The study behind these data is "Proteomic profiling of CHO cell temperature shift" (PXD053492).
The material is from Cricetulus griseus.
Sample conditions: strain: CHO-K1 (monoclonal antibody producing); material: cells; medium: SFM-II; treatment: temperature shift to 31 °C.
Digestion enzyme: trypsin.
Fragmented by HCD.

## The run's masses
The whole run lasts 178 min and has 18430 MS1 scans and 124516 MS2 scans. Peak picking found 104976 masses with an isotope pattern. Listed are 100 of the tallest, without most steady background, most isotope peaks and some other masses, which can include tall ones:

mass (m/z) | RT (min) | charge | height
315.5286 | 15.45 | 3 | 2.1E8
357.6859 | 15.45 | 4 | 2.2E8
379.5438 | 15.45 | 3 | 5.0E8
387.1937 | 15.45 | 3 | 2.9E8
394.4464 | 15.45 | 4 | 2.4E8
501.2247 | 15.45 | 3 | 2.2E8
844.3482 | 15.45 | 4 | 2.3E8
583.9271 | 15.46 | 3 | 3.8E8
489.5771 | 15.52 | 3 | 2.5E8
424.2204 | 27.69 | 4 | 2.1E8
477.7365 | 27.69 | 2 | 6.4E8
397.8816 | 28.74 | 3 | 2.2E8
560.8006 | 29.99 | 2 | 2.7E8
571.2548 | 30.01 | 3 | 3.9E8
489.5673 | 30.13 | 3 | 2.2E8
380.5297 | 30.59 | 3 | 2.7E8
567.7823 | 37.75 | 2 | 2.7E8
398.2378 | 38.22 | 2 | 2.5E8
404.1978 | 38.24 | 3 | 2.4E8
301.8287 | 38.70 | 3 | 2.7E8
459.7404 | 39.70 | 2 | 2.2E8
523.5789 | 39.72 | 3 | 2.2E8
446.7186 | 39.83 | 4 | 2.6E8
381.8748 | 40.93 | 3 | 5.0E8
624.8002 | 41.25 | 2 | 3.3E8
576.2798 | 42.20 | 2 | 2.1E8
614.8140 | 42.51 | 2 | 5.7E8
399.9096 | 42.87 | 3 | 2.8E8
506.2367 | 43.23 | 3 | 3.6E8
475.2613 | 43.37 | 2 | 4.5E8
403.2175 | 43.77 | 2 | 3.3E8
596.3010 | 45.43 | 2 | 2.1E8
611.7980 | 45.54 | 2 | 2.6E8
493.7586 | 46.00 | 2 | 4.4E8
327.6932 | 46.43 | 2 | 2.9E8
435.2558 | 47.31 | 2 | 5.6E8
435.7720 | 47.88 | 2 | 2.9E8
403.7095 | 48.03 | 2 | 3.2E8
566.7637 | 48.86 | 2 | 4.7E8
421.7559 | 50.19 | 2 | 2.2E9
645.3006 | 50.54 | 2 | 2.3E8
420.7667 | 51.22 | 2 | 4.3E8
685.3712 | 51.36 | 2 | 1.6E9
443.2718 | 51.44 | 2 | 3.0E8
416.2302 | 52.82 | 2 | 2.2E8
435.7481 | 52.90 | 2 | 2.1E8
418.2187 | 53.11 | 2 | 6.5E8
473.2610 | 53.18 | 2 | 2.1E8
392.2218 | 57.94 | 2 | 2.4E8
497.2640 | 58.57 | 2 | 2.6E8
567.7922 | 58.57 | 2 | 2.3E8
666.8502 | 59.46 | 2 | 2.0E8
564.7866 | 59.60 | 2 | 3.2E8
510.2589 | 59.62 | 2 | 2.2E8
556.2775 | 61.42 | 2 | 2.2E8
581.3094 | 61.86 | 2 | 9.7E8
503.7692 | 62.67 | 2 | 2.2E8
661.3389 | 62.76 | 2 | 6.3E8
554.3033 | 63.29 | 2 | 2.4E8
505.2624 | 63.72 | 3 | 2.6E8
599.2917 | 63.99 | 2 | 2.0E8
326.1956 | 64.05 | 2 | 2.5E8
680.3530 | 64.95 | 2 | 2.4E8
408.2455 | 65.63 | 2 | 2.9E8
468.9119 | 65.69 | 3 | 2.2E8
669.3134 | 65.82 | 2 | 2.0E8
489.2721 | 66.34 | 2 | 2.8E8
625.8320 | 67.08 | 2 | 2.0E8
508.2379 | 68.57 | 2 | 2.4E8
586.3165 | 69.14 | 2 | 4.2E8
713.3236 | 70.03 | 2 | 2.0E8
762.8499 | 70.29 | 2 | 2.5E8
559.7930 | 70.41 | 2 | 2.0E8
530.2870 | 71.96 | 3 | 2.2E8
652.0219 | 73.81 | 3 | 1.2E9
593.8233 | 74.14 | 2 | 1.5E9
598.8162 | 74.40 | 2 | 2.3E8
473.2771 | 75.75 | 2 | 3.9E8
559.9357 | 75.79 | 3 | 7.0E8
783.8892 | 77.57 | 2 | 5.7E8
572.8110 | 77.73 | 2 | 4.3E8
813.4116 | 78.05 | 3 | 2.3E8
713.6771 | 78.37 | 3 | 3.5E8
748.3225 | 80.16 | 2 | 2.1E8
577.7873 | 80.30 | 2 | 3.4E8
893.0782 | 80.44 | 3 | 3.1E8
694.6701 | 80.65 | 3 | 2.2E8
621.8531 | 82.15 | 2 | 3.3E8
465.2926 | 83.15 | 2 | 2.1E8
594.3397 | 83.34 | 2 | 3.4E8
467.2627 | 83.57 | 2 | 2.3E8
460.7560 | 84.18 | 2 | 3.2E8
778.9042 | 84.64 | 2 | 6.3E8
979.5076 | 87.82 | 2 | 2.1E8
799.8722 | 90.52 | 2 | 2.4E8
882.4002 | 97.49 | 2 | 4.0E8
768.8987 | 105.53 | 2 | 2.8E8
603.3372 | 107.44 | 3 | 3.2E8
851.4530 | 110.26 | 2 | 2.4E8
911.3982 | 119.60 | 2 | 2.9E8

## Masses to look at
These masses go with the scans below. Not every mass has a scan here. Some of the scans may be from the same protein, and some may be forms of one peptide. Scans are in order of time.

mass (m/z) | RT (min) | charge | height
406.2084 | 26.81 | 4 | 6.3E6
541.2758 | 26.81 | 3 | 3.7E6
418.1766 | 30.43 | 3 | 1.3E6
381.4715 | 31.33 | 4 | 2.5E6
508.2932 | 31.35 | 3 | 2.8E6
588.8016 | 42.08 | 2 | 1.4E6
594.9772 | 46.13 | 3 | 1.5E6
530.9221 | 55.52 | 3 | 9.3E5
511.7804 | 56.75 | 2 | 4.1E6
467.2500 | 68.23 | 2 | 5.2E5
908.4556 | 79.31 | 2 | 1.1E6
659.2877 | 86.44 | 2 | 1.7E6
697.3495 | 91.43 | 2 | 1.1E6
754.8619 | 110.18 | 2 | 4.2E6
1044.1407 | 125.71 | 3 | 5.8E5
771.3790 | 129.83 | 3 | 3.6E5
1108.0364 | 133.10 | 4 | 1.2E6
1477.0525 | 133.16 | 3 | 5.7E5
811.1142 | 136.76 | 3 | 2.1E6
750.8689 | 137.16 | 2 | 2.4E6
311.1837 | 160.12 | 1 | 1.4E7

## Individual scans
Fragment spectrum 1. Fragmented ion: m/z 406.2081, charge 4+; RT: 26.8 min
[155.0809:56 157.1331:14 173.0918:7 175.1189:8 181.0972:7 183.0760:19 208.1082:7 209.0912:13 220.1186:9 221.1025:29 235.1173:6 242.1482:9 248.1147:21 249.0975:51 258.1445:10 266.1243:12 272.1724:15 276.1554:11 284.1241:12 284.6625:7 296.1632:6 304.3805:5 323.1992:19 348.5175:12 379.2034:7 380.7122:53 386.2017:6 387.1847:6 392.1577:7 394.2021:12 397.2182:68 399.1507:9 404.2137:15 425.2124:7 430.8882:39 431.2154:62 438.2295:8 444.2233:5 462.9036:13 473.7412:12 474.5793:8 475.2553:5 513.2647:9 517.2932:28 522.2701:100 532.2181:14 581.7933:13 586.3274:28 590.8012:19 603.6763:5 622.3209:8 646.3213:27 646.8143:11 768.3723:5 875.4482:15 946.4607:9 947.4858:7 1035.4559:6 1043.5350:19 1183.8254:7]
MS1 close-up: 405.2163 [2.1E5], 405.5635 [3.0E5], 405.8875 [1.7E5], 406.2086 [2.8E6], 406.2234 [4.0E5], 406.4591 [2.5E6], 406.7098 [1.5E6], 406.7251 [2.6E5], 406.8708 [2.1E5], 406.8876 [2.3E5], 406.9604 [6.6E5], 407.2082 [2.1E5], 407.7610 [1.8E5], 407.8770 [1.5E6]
Ranking: {"EAIQHPADDKLQEK": "firm, 99%"}
Protein: CYFIP-related Rac1 interactor B isoform X4 (LOC103162975, A0A8C2LHM1)
Fragment ions: a2 173.0918, b2-18 183.0760, int HP 235.1173, int IQ 242.1482, y2-18 258.1445, int QH 266.1243, y2 276.1554, int PAD 284.1241, b3-18 296.1632, y5^2+ 323.1992, y9^3+ 348.5175, y6^2+ 380.7122, y3-18 386.2017, y3-17 387.1847, y10^3+ 394.2021, int PADD 399.1507, y3 404.2137, y7^2+ 438.2295, y8^2+ 473.7412, y12^3+ 474.5793, y9-18^2+ 513.2647, y4 517.2932, y9^2+ 522.2701, y10-18^2+ 581.7933, y10^2+ 590.8012, y11-17^2+ 646.3213, y7 875.4482, y9 1043.5350

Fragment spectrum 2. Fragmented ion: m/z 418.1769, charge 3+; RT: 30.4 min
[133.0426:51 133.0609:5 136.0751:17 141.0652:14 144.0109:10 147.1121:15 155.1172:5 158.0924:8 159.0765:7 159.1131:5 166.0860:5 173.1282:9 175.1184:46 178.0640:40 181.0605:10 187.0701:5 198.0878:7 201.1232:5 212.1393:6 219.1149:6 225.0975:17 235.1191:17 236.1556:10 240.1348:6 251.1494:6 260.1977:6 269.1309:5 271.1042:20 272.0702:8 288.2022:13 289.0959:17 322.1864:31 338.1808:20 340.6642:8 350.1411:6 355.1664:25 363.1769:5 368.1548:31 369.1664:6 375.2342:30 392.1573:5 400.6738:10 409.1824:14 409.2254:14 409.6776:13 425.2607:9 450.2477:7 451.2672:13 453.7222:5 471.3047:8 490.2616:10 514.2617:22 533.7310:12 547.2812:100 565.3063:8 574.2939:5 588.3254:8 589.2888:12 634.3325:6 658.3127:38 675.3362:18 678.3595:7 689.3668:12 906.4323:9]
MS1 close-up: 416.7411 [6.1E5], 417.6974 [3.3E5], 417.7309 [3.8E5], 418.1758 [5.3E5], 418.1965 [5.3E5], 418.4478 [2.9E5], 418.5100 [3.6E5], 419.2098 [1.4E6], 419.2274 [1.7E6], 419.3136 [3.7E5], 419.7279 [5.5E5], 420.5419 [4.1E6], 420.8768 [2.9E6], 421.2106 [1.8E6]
Ranking: {"ADC(cam)GC(cam)TYHLR": "firm, 99%"}
Protein: F-box protein 6 (A0A3L7IA03)
Fragment ions: C(cam) immonium 133.0426, Y immonium 136.0751, y1-17 158.0924, a2 159.0765, y1 175.1184, b2 187.0701, y2 288.2022, y3 425.2607, y7^2+ 453.7222, y8^2+ 533.7310, y4 588.3254, y5 689.3668, y7 906.4323

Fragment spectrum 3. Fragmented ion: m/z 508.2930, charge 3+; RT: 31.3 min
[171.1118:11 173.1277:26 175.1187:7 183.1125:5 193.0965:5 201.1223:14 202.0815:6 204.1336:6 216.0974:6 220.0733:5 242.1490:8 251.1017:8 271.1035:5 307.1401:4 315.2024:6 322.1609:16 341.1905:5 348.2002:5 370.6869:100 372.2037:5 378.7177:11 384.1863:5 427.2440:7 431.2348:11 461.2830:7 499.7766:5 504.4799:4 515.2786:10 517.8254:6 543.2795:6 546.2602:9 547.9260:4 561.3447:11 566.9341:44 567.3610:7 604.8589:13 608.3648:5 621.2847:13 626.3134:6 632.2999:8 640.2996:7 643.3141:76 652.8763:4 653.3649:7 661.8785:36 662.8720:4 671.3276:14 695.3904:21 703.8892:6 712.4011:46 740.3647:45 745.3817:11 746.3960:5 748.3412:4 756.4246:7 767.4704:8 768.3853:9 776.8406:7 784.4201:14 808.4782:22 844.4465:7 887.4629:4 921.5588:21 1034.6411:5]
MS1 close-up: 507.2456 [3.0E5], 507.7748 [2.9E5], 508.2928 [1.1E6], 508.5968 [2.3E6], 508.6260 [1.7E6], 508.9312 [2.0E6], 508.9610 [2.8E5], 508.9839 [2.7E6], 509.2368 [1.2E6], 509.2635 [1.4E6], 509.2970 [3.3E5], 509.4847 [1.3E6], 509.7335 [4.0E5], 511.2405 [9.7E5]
Ranking: {"VTNSSIIISHRPAK": "firm, 99%"}
Protein: F-box protein 6 (A0A3L7IA03)
Fragment ions: a2 173.1277, b2-18 183.1125, b2 201.1223, y3 315.2024, y6^2+ 348.2002, b4-18 384.1863, y8^2+ 461.2830, y9^2+ 517.8254, y10^2+ 561.3447, y11^2+ 604.8589, y5 608.3648, y12-18^2+ 652.8763, b12^2+ 653.3649, y12^2+ 661.8785, y6 695.3904, y13-17^2+ 703.8892, y13^2+ 712.4011, y7 808.4782, y8 921.5588, y9 1034.6411

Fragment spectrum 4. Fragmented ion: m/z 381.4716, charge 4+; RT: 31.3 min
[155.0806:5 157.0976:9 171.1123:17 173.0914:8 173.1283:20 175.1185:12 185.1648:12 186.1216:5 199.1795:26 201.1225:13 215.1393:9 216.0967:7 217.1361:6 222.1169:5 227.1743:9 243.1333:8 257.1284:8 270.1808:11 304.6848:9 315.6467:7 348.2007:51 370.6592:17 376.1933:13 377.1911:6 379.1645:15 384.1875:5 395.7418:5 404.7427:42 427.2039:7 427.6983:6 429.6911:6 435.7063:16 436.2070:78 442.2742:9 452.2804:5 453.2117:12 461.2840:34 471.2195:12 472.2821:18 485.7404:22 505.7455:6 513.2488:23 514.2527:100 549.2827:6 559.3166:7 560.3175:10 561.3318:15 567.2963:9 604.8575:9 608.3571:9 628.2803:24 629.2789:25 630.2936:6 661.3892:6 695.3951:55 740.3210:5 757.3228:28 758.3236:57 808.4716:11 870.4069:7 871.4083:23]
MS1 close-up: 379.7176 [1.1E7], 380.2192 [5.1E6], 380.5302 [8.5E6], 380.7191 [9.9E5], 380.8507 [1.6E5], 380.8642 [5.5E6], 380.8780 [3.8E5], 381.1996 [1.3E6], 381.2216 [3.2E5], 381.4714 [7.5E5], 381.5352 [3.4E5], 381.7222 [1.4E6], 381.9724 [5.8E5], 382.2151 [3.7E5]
The same neutral mass as scan 3, at another charge and at about the same time. Shared peaks include that scan's b2, y5, y6, y6^2+, y7, y8^2+ and y11^2+.
Ranking: {"VTNSSIIISHRPAK": "good, 90%"}
Protein: F-box protein 6 (A0A3L7IA03)
Fragment ions: a2 173.1283, b2 201.1225, y5^2+ 304.6848, y6^2+ 348.2007, b4-18 384.1875, y7-18^2+ 395.7418, y7^2+ 404.7427, y8-18^2+ 452.2804, y8^2+ 461.2840, b5-18 471.2195, y11^2+ 604.8575, y5 608.3571, y6 695.3951, y7 808.4716
Another precursor seems to contribute: LGVIEDHSNR (3+, m/z 380.53): b2 171.1123, y1 175.1185, b3 270.1808, y3 376.1933, y4 513.2488, y5 628.2803, y6 757.3228, y7 870.4069

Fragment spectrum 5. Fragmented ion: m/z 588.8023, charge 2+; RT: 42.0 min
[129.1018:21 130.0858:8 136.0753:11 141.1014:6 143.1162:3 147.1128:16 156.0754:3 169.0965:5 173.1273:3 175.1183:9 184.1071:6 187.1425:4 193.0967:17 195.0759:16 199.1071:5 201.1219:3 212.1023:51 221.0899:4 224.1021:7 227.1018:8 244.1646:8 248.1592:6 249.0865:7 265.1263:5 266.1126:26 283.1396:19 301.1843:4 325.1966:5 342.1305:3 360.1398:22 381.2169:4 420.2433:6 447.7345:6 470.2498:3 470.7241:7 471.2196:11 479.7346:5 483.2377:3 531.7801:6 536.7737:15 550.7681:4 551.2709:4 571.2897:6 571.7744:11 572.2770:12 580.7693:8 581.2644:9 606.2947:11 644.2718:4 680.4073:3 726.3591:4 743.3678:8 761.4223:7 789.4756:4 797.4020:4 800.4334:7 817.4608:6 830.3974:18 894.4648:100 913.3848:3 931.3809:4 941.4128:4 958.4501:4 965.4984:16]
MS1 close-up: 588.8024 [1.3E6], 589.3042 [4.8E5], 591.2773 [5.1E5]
Ranking: {"NPAPARPLPED": "firm, 99%"}
Protein: F-box protein 6 (A0A3L7IA03)
Fragment ions: int PA-28 141.1014, int PA 169.0965, a2 184.1071, b2-17 195.0759, int PE-28 199.1071, b2 212.1023, int PE 227.1018, b3-18 265.1263, b3-17 266.1126, b3 283.1396, int PAR 325.1966, y3-18 342.1305, y3 360.1398, y8^2+ 447.7345, y10^2+ 531.7801, y7 797.4020, b8-17 800.4334, b8 817.4608, y8 894.4648, y9 965.4984

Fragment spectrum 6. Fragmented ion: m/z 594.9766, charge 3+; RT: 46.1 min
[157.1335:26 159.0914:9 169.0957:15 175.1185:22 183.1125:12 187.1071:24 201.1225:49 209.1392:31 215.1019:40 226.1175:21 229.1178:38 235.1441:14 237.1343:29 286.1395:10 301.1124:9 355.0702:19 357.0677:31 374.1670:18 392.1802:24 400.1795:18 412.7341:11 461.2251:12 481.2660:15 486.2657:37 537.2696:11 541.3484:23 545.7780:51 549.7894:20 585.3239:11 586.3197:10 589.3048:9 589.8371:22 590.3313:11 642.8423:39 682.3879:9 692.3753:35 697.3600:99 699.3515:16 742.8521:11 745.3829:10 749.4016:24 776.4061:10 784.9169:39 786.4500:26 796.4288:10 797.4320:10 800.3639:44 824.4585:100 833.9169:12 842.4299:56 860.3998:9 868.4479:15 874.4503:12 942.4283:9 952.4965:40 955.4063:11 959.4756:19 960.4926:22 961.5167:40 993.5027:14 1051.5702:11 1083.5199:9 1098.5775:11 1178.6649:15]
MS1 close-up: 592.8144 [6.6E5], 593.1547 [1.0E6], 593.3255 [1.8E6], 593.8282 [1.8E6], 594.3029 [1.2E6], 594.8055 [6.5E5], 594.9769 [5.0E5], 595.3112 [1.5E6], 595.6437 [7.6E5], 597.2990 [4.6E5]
Ranking: {"VDANVSVHHPGEPLGVR": "firm, 99%"}
Protein: Glutamyl-tRNA(Gln) amidotransferase subunit B, mitochondrial (Gatb, G3ID32)
Fragment ions: y1 175.1185, a2 187.1071, int VH-28 209.1392, b2 215.1019, int VH 237.1343, b3 286.1395, int DAN 301.1124, b4 400.1795, y8^2+ 412.7341, int SVHH 461.2251, y9^2+ 481.2660, y5 541.3484, y10^2+ 549.7894, precursor-17^3+ 589.3048, y12^2+ 642.8423, y13^2+ 692.3753, y14^2+ 749.4016, y15-17^2+ 776.4061, y15^2+ 784.9169, y8 824.4585, y16-17^2+ 833.9169, y16^2+ 842.4299, b9 959.4756, y9 961.5167, y10 1098.5775
Another precursor seems to contribute: EVYVPNPQNK (2+, m/z 594.30): b2 229.1178, b3 392.1802, y4 486.2657, y6 697.3600, y7 796.4288

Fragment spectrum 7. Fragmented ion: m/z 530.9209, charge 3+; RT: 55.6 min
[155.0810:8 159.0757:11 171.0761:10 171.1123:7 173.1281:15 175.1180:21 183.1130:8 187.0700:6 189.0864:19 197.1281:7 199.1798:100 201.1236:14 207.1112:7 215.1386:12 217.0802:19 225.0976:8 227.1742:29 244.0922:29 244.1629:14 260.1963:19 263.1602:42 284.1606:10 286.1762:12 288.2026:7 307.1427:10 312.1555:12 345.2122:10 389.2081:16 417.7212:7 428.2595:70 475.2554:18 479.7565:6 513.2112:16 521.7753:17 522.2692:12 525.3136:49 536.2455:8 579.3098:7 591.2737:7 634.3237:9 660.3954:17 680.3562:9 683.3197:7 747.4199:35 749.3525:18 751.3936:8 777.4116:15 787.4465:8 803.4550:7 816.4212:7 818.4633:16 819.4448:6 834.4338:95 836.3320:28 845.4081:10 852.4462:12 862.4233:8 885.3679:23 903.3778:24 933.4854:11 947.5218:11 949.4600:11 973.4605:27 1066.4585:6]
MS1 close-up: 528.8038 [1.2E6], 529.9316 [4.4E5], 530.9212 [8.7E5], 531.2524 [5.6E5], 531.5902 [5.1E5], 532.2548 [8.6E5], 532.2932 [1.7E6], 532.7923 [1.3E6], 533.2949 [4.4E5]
Ranking: {"EVSHTFSDYPPGVR": "good, 90%"}
Protein: F-box protein 6 (A0A3L7IA03)
Fragment ions: y1 175.1180, a2 201.1236, y5^2+ 263.1602, y4 428.2595, y5 525.3136, b5-18 536.2455, b6-18 683.3197, b8-18 885.3679, b8 903.3778, b9 1066.4585

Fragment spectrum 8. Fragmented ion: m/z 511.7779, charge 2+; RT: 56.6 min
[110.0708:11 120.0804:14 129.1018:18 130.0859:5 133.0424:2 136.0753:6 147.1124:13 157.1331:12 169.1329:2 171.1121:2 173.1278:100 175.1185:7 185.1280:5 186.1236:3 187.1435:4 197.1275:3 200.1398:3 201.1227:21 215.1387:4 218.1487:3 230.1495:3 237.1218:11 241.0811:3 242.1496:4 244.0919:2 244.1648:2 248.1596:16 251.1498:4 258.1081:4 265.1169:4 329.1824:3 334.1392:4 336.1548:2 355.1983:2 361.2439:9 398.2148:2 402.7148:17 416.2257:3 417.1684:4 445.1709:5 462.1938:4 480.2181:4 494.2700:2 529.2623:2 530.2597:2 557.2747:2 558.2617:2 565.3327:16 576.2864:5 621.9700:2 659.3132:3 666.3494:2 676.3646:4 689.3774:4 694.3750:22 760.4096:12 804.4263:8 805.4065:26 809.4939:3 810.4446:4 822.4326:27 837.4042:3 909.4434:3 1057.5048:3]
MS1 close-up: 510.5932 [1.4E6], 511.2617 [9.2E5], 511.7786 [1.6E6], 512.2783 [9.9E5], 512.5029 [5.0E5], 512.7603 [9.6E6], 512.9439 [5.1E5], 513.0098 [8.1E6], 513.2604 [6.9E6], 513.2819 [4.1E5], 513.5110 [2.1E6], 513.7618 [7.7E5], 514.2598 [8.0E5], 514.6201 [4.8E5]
Ranking: {"SLQEGFITK": "firm, 99%"}
Protein: F-box protein 6 (A0A3L7IA03)
Fragment ions: F immonium 120.0804, y1-18 129.1018, y1-17 130.0859, y1 147.1124, a2 173.1278, int IT-28 187.1435, int IT-18 197.1275, b2 201.1227, int IT 215.1387, y2-18 230.1495, int LQ 242.1496, y2 248.1596, int QE 258.1081, b3 329.1824, int EGF 334.1392, y3 361.2439, y7-18^2+ 402.7148, int QEGF 462.1938, y5 565.3327, y6-18 676.3646, y6 694.3750, y7-18 804.4263, y7-17 805.4065, y7 822.4326

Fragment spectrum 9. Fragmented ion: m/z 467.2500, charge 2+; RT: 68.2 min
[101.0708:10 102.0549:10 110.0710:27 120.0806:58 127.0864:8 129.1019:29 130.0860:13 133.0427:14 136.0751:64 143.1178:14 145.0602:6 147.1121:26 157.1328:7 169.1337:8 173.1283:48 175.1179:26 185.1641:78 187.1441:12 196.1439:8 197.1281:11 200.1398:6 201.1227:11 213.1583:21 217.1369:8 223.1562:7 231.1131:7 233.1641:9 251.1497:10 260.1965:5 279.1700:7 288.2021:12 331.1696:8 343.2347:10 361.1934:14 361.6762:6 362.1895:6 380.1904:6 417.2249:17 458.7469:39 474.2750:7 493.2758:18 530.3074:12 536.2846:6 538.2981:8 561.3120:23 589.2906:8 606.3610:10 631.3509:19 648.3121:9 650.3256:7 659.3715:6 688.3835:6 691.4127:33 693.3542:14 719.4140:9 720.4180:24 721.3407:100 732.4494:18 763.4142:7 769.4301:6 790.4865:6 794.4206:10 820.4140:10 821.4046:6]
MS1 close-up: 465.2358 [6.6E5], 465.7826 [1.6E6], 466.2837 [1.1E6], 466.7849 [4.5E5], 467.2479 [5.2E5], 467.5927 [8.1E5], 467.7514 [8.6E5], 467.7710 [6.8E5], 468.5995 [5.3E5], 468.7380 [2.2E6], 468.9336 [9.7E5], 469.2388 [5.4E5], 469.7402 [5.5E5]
Ranking: {"LVC(cam)SLWR": "firm, 99%"}
Protein: F-box protein 6 (A0A3L7IA03)
Fragment ions: C(cam) immonium 133.0427, y1 175.1179, a2 185.1641, b2 213.1583, y2 361.1934, y3 474.2750, y4 561.3120, y5 721.3407, y6 820.4140

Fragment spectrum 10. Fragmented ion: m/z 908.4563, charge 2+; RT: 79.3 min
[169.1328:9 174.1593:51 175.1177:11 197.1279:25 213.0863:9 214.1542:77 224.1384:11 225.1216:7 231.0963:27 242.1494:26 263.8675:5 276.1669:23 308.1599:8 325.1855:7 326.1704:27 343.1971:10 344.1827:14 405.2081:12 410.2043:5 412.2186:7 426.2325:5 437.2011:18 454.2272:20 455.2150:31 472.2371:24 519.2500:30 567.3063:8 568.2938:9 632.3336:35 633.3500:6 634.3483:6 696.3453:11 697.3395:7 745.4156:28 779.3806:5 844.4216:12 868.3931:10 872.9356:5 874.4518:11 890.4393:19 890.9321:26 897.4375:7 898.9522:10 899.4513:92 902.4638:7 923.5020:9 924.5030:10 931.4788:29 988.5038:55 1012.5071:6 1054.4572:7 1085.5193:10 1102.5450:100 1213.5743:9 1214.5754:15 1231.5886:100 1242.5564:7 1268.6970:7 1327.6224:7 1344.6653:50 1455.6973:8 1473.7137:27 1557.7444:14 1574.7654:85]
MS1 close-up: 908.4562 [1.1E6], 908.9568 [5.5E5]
Ranking: {"QITELENGGEILNETR": "firm, 99%"}
Protein: Glutamyl-tRNA(Gln) amidotransferase subunit B, mitochondrial (Gatb, G3ID32)
Fragment ions: y1 175.1177, int TE-18 213.0863, a2 214.1542, b2-18 224.1384, b2-17 225.1216, int TE 231.0963, b2 242.1494, y2 276.1669, b3-18 325.1855, b3-17 326.1704, b3 343.1971, int ITE 344.1827, y3 405.2081, b4-18 454.2272, b4-17 455.2150, b4 472.2371, y4 519.2500, b5-18 567.3063, b5-17 568.2938, y5 632.3336, b6-18 696.3453, b6-17 697.3395, y6 745.4156, y14-17^2+ 779.3806, y15^2+ 844.4216, b8-17 868.3931, y7 874.4518, precursor-18^2+ 899.4513, y8 931.4788, y9 988.5038, b10-17 1054.4572, y10-17 1085.5193, y10 1102.5450, y11-18 1213.5743, y11-17 1214.5754, y11 1231.5886, y12 1344.6653, y13-18 1455.6973, y13 1473.7137, y14-17 1557.7444, y14 1574.7654

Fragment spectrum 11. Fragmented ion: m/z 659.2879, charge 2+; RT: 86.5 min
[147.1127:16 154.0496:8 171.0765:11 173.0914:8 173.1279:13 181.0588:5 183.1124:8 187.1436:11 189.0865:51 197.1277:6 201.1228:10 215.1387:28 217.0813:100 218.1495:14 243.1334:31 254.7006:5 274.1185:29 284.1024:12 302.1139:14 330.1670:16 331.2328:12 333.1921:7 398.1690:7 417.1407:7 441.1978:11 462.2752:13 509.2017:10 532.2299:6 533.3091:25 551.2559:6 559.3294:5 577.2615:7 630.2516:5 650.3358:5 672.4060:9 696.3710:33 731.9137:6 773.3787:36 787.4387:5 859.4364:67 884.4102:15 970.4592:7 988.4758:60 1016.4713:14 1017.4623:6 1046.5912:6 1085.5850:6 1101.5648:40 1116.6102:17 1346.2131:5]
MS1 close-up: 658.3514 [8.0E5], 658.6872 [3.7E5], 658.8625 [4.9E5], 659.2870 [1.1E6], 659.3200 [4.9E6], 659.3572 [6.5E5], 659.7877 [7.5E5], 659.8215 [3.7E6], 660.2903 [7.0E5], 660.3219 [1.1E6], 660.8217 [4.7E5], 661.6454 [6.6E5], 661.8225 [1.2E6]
Ranking: {"DWDQPVEDWK": "firm, 99%"}
Protein: F-box protein 6 (A0A3L7IA03)
Fragment ions: y1 147.1127, a2 274.1185, b2-18 284.1024, b2 302.1139, y2 333.1921, b3 417.1407, y4 577.2615, y6 773.3787, y7-17 884.4102, y8 1016.4713
Another precursor seems to contribute: SEIEYYAMLAK (2+, m/z 659.32): b2 217.0813, y2 218.1495, b3 330.1670, y3 331.2328, y4 462.2752, y5 533.3091, y6 696.3710, y7 859.4364, y8 988.4758, y9 1101.5648

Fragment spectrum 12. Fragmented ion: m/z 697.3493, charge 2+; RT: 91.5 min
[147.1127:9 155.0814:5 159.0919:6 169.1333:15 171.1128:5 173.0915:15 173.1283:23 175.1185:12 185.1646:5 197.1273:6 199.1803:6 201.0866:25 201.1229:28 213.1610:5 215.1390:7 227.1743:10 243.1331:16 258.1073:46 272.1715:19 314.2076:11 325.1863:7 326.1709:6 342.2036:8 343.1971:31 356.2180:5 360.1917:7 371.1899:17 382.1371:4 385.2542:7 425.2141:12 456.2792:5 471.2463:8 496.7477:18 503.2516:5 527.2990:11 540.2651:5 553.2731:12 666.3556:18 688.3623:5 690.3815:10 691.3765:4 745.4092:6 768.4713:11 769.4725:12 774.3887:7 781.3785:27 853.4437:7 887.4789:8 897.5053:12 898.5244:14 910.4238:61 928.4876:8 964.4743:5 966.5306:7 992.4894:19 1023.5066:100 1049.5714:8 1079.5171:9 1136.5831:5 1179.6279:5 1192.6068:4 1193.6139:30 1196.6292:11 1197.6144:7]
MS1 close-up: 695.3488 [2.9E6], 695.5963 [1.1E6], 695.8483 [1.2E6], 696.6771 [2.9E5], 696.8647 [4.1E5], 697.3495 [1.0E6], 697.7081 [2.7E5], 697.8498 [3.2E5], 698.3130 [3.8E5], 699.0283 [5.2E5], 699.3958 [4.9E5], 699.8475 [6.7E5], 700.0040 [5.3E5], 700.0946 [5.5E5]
Ranking: {"AEGILEDLQSYR": "firm, 99%"}
Protein: CYFIP-related Rac1 interactor B isoform X4 (LOC103162975, A0A8C2LHM1)
Fragment ions: int GI 171.1128, a2 173.0915, y1 175.1185, int IL-28 199.1803, b2 201.0866, int LE-28 215.1390, int IL 227.1743, int LE 243.1331, b3 258.1073, a4 343.1971, int ILE 356.2180, b4 371.1899, y3 425.2141, int ILED 471.2463, y8-18^2+ 503.2516, y4 553.2731, y5 666.3556, y6 781.3785, y7 910.4238, y8 1023.5066, y9 1136.5831, y10 1193.6139

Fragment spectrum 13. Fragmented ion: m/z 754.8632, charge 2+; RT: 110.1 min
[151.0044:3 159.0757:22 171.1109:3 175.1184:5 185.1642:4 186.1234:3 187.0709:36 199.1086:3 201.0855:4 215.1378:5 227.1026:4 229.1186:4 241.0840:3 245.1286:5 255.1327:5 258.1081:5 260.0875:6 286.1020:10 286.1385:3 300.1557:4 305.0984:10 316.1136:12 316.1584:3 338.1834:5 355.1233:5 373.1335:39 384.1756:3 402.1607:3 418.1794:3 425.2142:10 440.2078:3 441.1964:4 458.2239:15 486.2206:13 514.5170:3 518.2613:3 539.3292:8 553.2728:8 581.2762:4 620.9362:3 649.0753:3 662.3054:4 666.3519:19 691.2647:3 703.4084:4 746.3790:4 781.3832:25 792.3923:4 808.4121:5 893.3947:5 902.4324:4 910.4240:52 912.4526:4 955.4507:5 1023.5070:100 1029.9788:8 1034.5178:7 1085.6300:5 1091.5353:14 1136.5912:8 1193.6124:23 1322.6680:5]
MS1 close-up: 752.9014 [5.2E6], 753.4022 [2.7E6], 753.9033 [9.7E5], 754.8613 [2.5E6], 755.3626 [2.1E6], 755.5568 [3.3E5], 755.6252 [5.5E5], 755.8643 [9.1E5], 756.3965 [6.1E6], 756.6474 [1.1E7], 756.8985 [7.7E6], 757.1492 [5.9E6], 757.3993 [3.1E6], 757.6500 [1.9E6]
Compared with scan 12, the neutral mass is about 115.03 Da heavier. The peaks in common include scan 12's y3, y4, y5, y6, y7, y8, y9 and y10. Moved by the same mass: that scan's b2 to 316.1136 (b3 here), b3 to 373.1335 (b4 here), b4 to 486.2206 (b5 here).
Ranking: {"DAEGILEDLQSYR": "firm, 99%"}
Protein: CYFIP-related Rac1 interactor B isoform X4 (LOC103162975, A0A8C2LHM1)
Fragment ions: a2 159.0757, int GI 171.1109, y1 175.1184, b2 187.0709, int AE 201.0855, int DL 229.1186, int AEG 258.1081, int EGI 300.1557, b3 316.1136, y2 338.1834, b4-18 355.1233, b4 373.1335, y3 425.2142, a5 458.2239, b5 486.2206, y4 553.2728, y5 666.3519, y6 781.3832, y7-17 893.3947, y7 910.4240, y8 1023.5070, y9 1136.5912, y10 1193.6124, y11 1322.6680

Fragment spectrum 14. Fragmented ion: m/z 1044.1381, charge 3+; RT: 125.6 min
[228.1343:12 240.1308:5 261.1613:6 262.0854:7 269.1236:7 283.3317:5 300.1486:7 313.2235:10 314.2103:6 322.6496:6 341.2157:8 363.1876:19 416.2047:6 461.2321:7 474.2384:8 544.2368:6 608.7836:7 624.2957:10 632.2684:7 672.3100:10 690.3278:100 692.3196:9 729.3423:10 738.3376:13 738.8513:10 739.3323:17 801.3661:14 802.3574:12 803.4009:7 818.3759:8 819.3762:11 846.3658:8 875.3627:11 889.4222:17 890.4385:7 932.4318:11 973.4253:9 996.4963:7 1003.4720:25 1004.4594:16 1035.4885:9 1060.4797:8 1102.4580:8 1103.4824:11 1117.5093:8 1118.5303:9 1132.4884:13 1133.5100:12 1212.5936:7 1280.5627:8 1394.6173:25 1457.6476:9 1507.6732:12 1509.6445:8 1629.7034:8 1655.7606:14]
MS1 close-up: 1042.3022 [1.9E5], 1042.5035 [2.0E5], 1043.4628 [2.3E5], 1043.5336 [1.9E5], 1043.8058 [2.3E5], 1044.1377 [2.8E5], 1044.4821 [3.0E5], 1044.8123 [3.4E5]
Ranking: {"VLTC(cam)TDLEQGPNFFLDFEN(deam)AQPTESEK": "tentative, 60%", "VLTC(cam)TDLEQGPN(deam)FFLDFENAQPTESEK": "speculative, 15%", "VLTC(cam)TDLEQGPNFFLDFENAQPTESEK selected as M+1": "speculative, 15%"}
Protein: CYFIP-related Rac1 interactor B isoform X4 (LOC103162975, A0A8C2LHM1)
Fragment ions for the leading candidate: int FL 261.1613, int TC(cam) 262.0854, int GPN 269.1236, b3 314.2103, y3 363.1876, b4 474.2384, y11-17^2+ 632.2684, b6-18 672.3100, y6 690.3278, y7-17 801.3661, b7 803.4009, y7 818.3759, y14-18^2+ 819.3762, y8 889.4222, b8 932.4318, y25^3+ 973.4253, y9 1004.4594, b9 1060.4797, b10 1117.5093, y10 1133.5100, y11 1280.5627, b13-18 1457.6476, y26-17^2+ 1507.6732, y14 1655.7606

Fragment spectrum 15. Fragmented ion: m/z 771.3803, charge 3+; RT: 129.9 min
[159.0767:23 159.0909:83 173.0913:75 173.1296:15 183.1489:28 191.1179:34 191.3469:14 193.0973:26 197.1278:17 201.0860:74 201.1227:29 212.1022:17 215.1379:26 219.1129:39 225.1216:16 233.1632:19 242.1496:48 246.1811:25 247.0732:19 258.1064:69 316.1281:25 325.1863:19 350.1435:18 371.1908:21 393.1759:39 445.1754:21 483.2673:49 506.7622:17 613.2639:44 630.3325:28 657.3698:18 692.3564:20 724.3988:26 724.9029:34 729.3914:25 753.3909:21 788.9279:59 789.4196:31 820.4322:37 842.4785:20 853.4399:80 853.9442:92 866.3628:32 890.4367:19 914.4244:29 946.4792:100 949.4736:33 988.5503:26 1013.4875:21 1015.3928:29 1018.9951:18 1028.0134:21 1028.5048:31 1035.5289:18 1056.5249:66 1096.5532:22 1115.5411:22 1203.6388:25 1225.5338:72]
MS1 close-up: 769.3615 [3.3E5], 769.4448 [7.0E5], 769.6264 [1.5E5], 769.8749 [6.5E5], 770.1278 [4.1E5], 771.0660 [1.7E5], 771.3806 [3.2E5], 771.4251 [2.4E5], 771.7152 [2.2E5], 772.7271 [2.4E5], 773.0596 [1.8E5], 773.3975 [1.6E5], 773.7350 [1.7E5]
Ranking: {"AEGYWEELMDTFRPEIVVK": "good, 90%"}
Protein: F-box protein 6 (A0A3L7IA03)
Fragment ions: W immonium 159.0909, a2 173.0913, y3^2+ 173.1296, b2 201.0860, y2 246.1811, b3 258.1064, y12^2+ 724.3988, y12^2+ isotope 724.9029, y13^2+ 788.9279, y14^2+ 853.4399, y14^2+ isotope 853.9442, y15^2+ 946.4792, y16-18^2+ 1018.9951, y16^2+ 1028.0134, y17^2+ 1056.5249

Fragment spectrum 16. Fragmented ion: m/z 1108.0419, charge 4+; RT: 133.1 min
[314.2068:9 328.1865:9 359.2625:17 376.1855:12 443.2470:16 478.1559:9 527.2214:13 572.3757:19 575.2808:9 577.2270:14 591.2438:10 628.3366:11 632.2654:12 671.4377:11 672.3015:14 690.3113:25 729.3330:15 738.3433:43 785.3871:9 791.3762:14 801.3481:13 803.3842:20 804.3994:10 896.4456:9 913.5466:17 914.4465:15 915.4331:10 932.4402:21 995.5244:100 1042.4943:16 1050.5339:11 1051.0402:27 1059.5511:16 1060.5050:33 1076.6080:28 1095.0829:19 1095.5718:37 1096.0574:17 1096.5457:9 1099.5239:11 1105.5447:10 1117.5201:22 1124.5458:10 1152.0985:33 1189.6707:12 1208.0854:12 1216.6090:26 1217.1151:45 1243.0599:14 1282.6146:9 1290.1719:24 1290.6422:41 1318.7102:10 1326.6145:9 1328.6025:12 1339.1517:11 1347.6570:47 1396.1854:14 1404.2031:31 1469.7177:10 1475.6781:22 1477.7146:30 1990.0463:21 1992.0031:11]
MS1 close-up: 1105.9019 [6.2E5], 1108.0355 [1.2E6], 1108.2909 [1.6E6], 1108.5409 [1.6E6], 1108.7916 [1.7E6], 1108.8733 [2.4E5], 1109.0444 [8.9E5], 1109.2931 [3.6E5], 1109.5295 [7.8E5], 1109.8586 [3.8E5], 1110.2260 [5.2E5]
Ranking: {"VLTC(cam)TDLEQGPNFFLDFENAQPTESEKEIYNQVNVVLK": "firm, 99%"}
Protein: CYFIP-related Rac1 interactor B isoform X4 (LOC103162975, A0A8C2LHM1)
Fragment ions: b3 314.2068, y3 359.2625, int FLD 376.1855, int TC(cam)TD 478.1559, y5 572.3757, b5 575.2808, y6 671.4377, b6-18 672.3015, b6 690.3113, b7-18 785.3871, b7 803.3842, y8 913.5466, b8-18 914.4465, b8 932.4402, y17^2+ 995.5244, b9-18 1042.4943, y18-18^2+ 1050.5339, y18-17^2+ 1051.0402, y18^2+ 1059.5511, b9 1060.5050, y9 1076.6080, y19^2+ 1095.0829, b10-18 1099.5239, b10 1117.5201, y20^2+ 1152.0985, y10 1189.6707, y21-17^2+ 1208.0854, y21^2+ 1216.6090, y21^2+ isotope 1217.1151, y22^2+ 1290.1719, y11 1318.7102, b12 1328.6025, y23-17^2+ 1339.1517, y23^2+ 1347.6570, y24^2+ 1404.2031, b13 1475.6781, y25^2+ 1477.7146, y17 1990.0463

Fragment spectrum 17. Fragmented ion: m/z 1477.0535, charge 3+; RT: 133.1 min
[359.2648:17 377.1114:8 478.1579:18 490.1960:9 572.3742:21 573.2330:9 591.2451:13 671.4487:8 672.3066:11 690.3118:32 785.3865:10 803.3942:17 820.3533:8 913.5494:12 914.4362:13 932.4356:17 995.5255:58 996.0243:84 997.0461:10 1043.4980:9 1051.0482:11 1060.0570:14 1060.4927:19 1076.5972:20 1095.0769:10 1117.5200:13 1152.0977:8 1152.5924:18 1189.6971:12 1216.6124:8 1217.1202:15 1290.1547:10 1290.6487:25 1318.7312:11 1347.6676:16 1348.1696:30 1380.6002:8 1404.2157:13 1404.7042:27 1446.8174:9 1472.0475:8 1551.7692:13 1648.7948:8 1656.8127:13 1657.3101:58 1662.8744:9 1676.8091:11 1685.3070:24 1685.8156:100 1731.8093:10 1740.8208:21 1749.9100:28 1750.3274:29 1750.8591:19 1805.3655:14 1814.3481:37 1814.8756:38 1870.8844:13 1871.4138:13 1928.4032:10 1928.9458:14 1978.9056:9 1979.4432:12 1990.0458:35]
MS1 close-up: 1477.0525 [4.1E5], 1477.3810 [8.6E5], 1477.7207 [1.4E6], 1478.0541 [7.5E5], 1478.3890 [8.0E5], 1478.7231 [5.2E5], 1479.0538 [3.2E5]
The same neutral mass as scan 16, in a different charge state and at about the same time. Recurring here: scan 16's y17, y17^2+, y19^2+, y20^2+, y21^2+, y22^2+, y23^2+ and y24^2+.
Ranking: {"VLTC(cam)TDLEQGPNFFLDFENAQPTESEKEIYNQVNVVLK": "firm, 99%"}
Protein: CYFIP-related Rac1 interactor B isoform X4 (LOC103162975, A0A8C2LHM1)
Fragment ions: y3 359.2648, int C(cam)TD 377.1114, int TC(cam)TD 478.1579, int C(cam)TDL 490.1960, y5 572.3742, y6 671.4487, b6-18 672.3066, b6 690.3118, b7-18 785.3865, b7 803.3942, y8 913.5494, b8-18 914.4362, b8 932.4356, y17^2+ 995.5255, y17^2+ isotope 996.0243, y18-17^2+ 1051.0482, b9 1060.4927, y9 1076.5972, y19^2+ 1095.0769, b10 1117.5200, y20^2+ 1152.0977, y20^2+ isotope 1152.5924, y10 1189.6971, y21^2+ 1216.6124, y21^2+ isotope 1217.1202, y22^2+ 1290.1547, y22^2+ isotope 1290.6487, y11 1318.7312, y23^2+ 1347.6676, y23^2+ isotope 1348.1696, y24^2+ 1404.2157, y12 1446.8174, y28^2+ 1656.8127, y14 1662.8744, y29-17^2+ 1676.8091, y29^2+ 1685.3070, y30-17^2+ 1740.8208, y31-17^2+ 1805.3655, b32-18^2+ 1870.8844, y17 1990.0458

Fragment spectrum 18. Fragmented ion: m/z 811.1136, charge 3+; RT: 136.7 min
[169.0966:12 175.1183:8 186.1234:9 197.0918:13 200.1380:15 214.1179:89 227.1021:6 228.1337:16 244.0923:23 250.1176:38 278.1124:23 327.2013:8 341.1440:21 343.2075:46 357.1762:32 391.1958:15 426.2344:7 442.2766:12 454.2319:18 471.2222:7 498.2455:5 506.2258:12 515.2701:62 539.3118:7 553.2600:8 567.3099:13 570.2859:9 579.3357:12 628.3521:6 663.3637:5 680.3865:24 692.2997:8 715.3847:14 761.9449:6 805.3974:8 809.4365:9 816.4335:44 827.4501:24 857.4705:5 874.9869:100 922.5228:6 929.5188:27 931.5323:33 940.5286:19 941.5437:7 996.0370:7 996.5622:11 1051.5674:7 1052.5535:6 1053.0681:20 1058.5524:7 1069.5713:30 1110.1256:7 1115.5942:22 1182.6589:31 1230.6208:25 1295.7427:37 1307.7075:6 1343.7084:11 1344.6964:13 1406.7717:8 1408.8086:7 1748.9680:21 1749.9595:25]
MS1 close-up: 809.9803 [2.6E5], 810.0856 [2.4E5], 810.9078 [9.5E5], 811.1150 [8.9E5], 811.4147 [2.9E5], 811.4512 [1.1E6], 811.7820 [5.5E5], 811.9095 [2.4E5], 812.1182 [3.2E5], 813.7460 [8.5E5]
Ranking: {"VNINELPENILLELFTHVPAR": "firm, 99%"}
Protein: F-box protein 6 (A0A3L7IA03)
Fragment ions: int PA 169.0966, y1 175.1183, a2 186.1234, b2-17 197.0918, int NI-28 200.1380, b2 214.1179, int PE 227.1021, int NI 228.1337, int NE 244.0923, b3 327.2013, int PEN 341.1440, y3 343.2075, int INE 357.1762, y4 442.2766, b5-17 553.2600, int PENIL 567.3099, b5 570.2859, y5 579.3357, y6-17 663.3637, y6 680.3865, y13^2+ 761.9449, y7-18 809.4365, y7 827.4501, y15^2+ 874.9869, y8-18 922.5228, y16^2+ 931.5323, y8 940.5286, y17^2+ 996.0370, y9-18 1051.5674, y9-17 1052.5535, y18^2+ 1053.0681, y9 1069.5713, y10 1182.6589, y11 1295.7427, y15 1748.9680, y15 isotope 1749.9595
Another precursor seems to contribute: NYLDWLTSIPWGR (2+, m/z 810.91): b2 278.1124, b3 391.1958, b4 506.2258, y4 515.2701, y5 628.3521, b5 692.2997, y6 715.3847, y7 816.4335, y8 929.5188, y9 1115.5942, y10 1230.6208, y11 1343.7084

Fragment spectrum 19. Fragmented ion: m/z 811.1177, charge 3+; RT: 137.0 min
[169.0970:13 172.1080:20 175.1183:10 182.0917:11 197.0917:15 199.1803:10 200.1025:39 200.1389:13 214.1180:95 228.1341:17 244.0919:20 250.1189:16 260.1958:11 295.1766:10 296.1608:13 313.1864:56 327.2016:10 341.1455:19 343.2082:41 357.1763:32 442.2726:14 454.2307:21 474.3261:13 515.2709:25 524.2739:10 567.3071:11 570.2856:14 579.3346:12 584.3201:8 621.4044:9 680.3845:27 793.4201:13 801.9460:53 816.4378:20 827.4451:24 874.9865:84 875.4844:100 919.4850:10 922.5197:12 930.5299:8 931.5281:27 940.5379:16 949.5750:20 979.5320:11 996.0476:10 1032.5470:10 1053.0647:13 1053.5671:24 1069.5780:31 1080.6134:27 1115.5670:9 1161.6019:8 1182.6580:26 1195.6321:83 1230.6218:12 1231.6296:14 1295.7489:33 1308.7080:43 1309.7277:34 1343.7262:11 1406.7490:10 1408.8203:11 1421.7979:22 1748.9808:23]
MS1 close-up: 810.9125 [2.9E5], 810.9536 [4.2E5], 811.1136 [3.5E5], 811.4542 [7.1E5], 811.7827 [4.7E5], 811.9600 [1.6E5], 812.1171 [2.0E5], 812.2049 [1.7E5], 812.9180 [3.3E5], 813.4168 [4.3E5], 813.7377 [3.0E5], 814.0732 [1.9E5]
The same precursor as scan 18 and at about the same time. Shared peaks include scan 18's y9, y10, y11, y15, y15^2+, y16^2+, y17^2+ and y18^2+.
Ranking: {"VNINELPENILLELFTHVPAR": "firm, 99%"}
Protein: F-box protein 6 (A0A3L7IA03)
Fragment ions: y3^2+ 172.1080, y1 175.1183, b2-17 197.0917, b2 214.1180, b3 327.2016, int PEN 341.1455, y3 343.2082, int INE 357.1763, y4 442.2726, int NELP 454.2307, b5 570.2856, y5 579.3346, y6 680.3845, y7 827.4451, y15^2+ 874.9865, y15^2+ isotope 875.4844, y8-18 922.5197, y16^2+ 931.5281, y8 940.5379, y17^2+ 996.0476, y18^2+ 1053.0647, y18^2+ isotope 1053.5671, y9 1069.5780, y10 1182.6580, y11 1295.7489, y12 1408.8203, y15 1748.9808

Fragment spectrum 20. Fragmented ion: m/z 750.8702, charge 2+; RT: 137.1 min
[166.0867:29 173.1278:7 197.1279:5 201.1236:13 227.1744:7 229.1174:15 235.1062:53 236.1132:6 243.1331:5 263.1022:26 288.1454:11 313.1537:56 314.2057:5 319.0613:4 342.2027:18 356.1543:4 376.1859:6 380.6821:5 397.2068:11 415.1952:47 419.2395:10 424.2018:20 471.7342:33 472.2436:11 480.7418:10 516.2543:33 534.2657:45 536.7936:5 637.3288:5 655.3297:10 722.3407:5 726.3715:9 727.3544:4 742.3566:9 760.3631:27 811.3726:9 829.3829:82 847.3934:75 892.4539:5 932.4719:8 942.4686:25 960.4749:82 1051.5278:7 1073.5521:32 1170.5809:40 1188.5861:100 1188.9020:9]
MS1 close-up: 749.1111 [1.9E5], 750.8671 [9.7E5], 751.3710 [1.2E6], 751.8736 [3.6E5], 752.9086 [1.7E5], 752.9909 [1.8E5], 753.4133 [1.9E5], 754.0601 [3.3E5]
Ranking: {"HPALDPESLLDFF": "firm, 99%"}
Protein: F-box protein 6 (A0A3L7IA03)
Fragment ions: y1 166.0867, int SL-28 173.1278, int SL 201.1236, int LL 227.1744, int LD 229.1174, int DF-28 235.1062, int DF 263.1022, b3-18 288.1454, y2 313.1537, int SLL 314.2057, int LLD 342.2027, int LDF 376.1859, b7^2+ 380.6821, int PALD 397.2068, b8-18^2+ 415.1952, b4 419.2395, b8^2+ 424.2018, b9-18^2+ 471.7342, b9^2+ 480.7418, b5-18 516.2543, b5 534.2657, int PESLLD 655.3297, precursor-17^2+ 742.3566, b7 760.3631, b8-18 829.3829, b8 847.3934, b9-18 942.4686, b9 960.4749, b10 1073.5521, b11-18 1170.5809, b11 1188.5861

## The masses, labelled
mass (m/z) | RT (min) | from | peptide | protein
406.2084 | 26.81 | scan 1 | EAIQHPADDKLQEK | CYFIP-related Rac1 interactor B isoform X4 (A0A8C2LHM1)
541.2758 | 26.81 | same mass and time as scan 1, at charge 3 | EAIQHPADDKLQEK | CYFIP-related Rac1 interactor B isoform X4 (A0A8C2LHM1)
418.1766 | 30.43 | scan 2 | ADC(cam)GC(cam)TYHLR | F-box protein 6 (A0A3L7IA03)
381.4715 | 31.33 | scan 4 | VTNSSIIISHRPAK | F-box protein 6 (A0A3L7IA03)
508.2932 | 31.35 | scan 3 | VTNSSIIISHRPAK | F-box protein 6 (A0A3L7IA03)
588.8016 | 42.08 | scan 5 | NPAPARPLPED | F-box protein 6 (A0A3L7IA03)
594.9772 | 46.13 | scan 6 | VDANVSVHHPGEPLGVR | Gatb
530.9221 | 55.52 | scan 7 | EVSHTFSDYPPGVR | F-box protein 6 (A0A3L7IA03)
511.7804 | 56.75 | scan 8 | SLQEGFITK | F-box protein 6 (A0A3L7IA03)
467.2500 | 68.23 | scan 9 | LVC(cam)SLWR | F-box protein 6 (A0A3L7IA03)
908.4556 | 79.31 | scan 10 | QITELENGGEILNETR | Gatb
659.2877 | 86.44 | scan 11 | DWDQPVEDWK | F-box protein 6 (A0A3L7IA03)
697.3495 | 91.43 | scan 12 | AEGILEDLQSYR | CYFIP-related Rac1 interactor B isoform X4 (A0A8C2LHM1)
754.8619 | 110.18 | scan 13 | DAEGILEDLQSYR | CYFIP-related Rac1 interactor B isoform X4 (A0A8C2LHM1)
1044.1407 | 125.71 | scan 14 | VLTC(cam)TDLEQGPNFFLDFEN(deam)AQPTESEK (modification uncertain) | CYFIP-related Rac1 interactor B isoform X4 (A0A8C2LHM1)
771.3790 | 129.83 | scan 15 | AEGYWEELMDTFRPEIVVK | F-box protein 6 (A0A3L7IA03)
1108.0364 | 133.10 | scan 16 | VLTC(cam)TDLEQGPNFFLDFENAQPTESEKEIYNQVNVVLK | CYFIP-related Rac1 interactor B isoform X4 (A0A8C2LHM1)
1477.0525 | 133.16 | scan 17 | VLTC(cam)TDLEQGPNFFLDFENAQPTESEKEIYNQVNVVLK | CYFIP-related Rac1 interactor B isoform X4 (A0A8C2LHM1)
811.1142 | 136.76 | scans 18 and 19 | VNINELPENILLELFTHVPAR | F-box protein 6 (A0A3L7IA03)
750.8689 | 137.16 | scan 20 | HPALDPESLLDFF | F-box protein 6 (A0A3L7IA03)
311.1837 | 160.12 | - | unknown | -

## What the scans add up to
- Scans 1, 12, 13, 14, 16 and 17: 5 peptides of CYFIP-related Rac1 interactor B isoform X4 (LOC103162975, A0A8C2LHM1). These scans cover residues 7-57 and 65-78 of its 324 residues.
- Scans 2, 3, 4, 5, 7, 8, 9, 11, 15, 18, 19 and 20: 10 peptides of F-box protein 6 (A0A3L7IA03). These scans cover residues 2-22, 30-36, 49-67, 141-159, 166-175, 206-219, 241-265 and 273-285 of its 285 residues.
- Scans 6 and 10: 2 peptides of Glutamyl-tRNA(Gln) amidotransferase subunit B, mitochondrial (Gatb, G3ID32). These scans cover residues 260-276 and 299-314 of its 557 residues.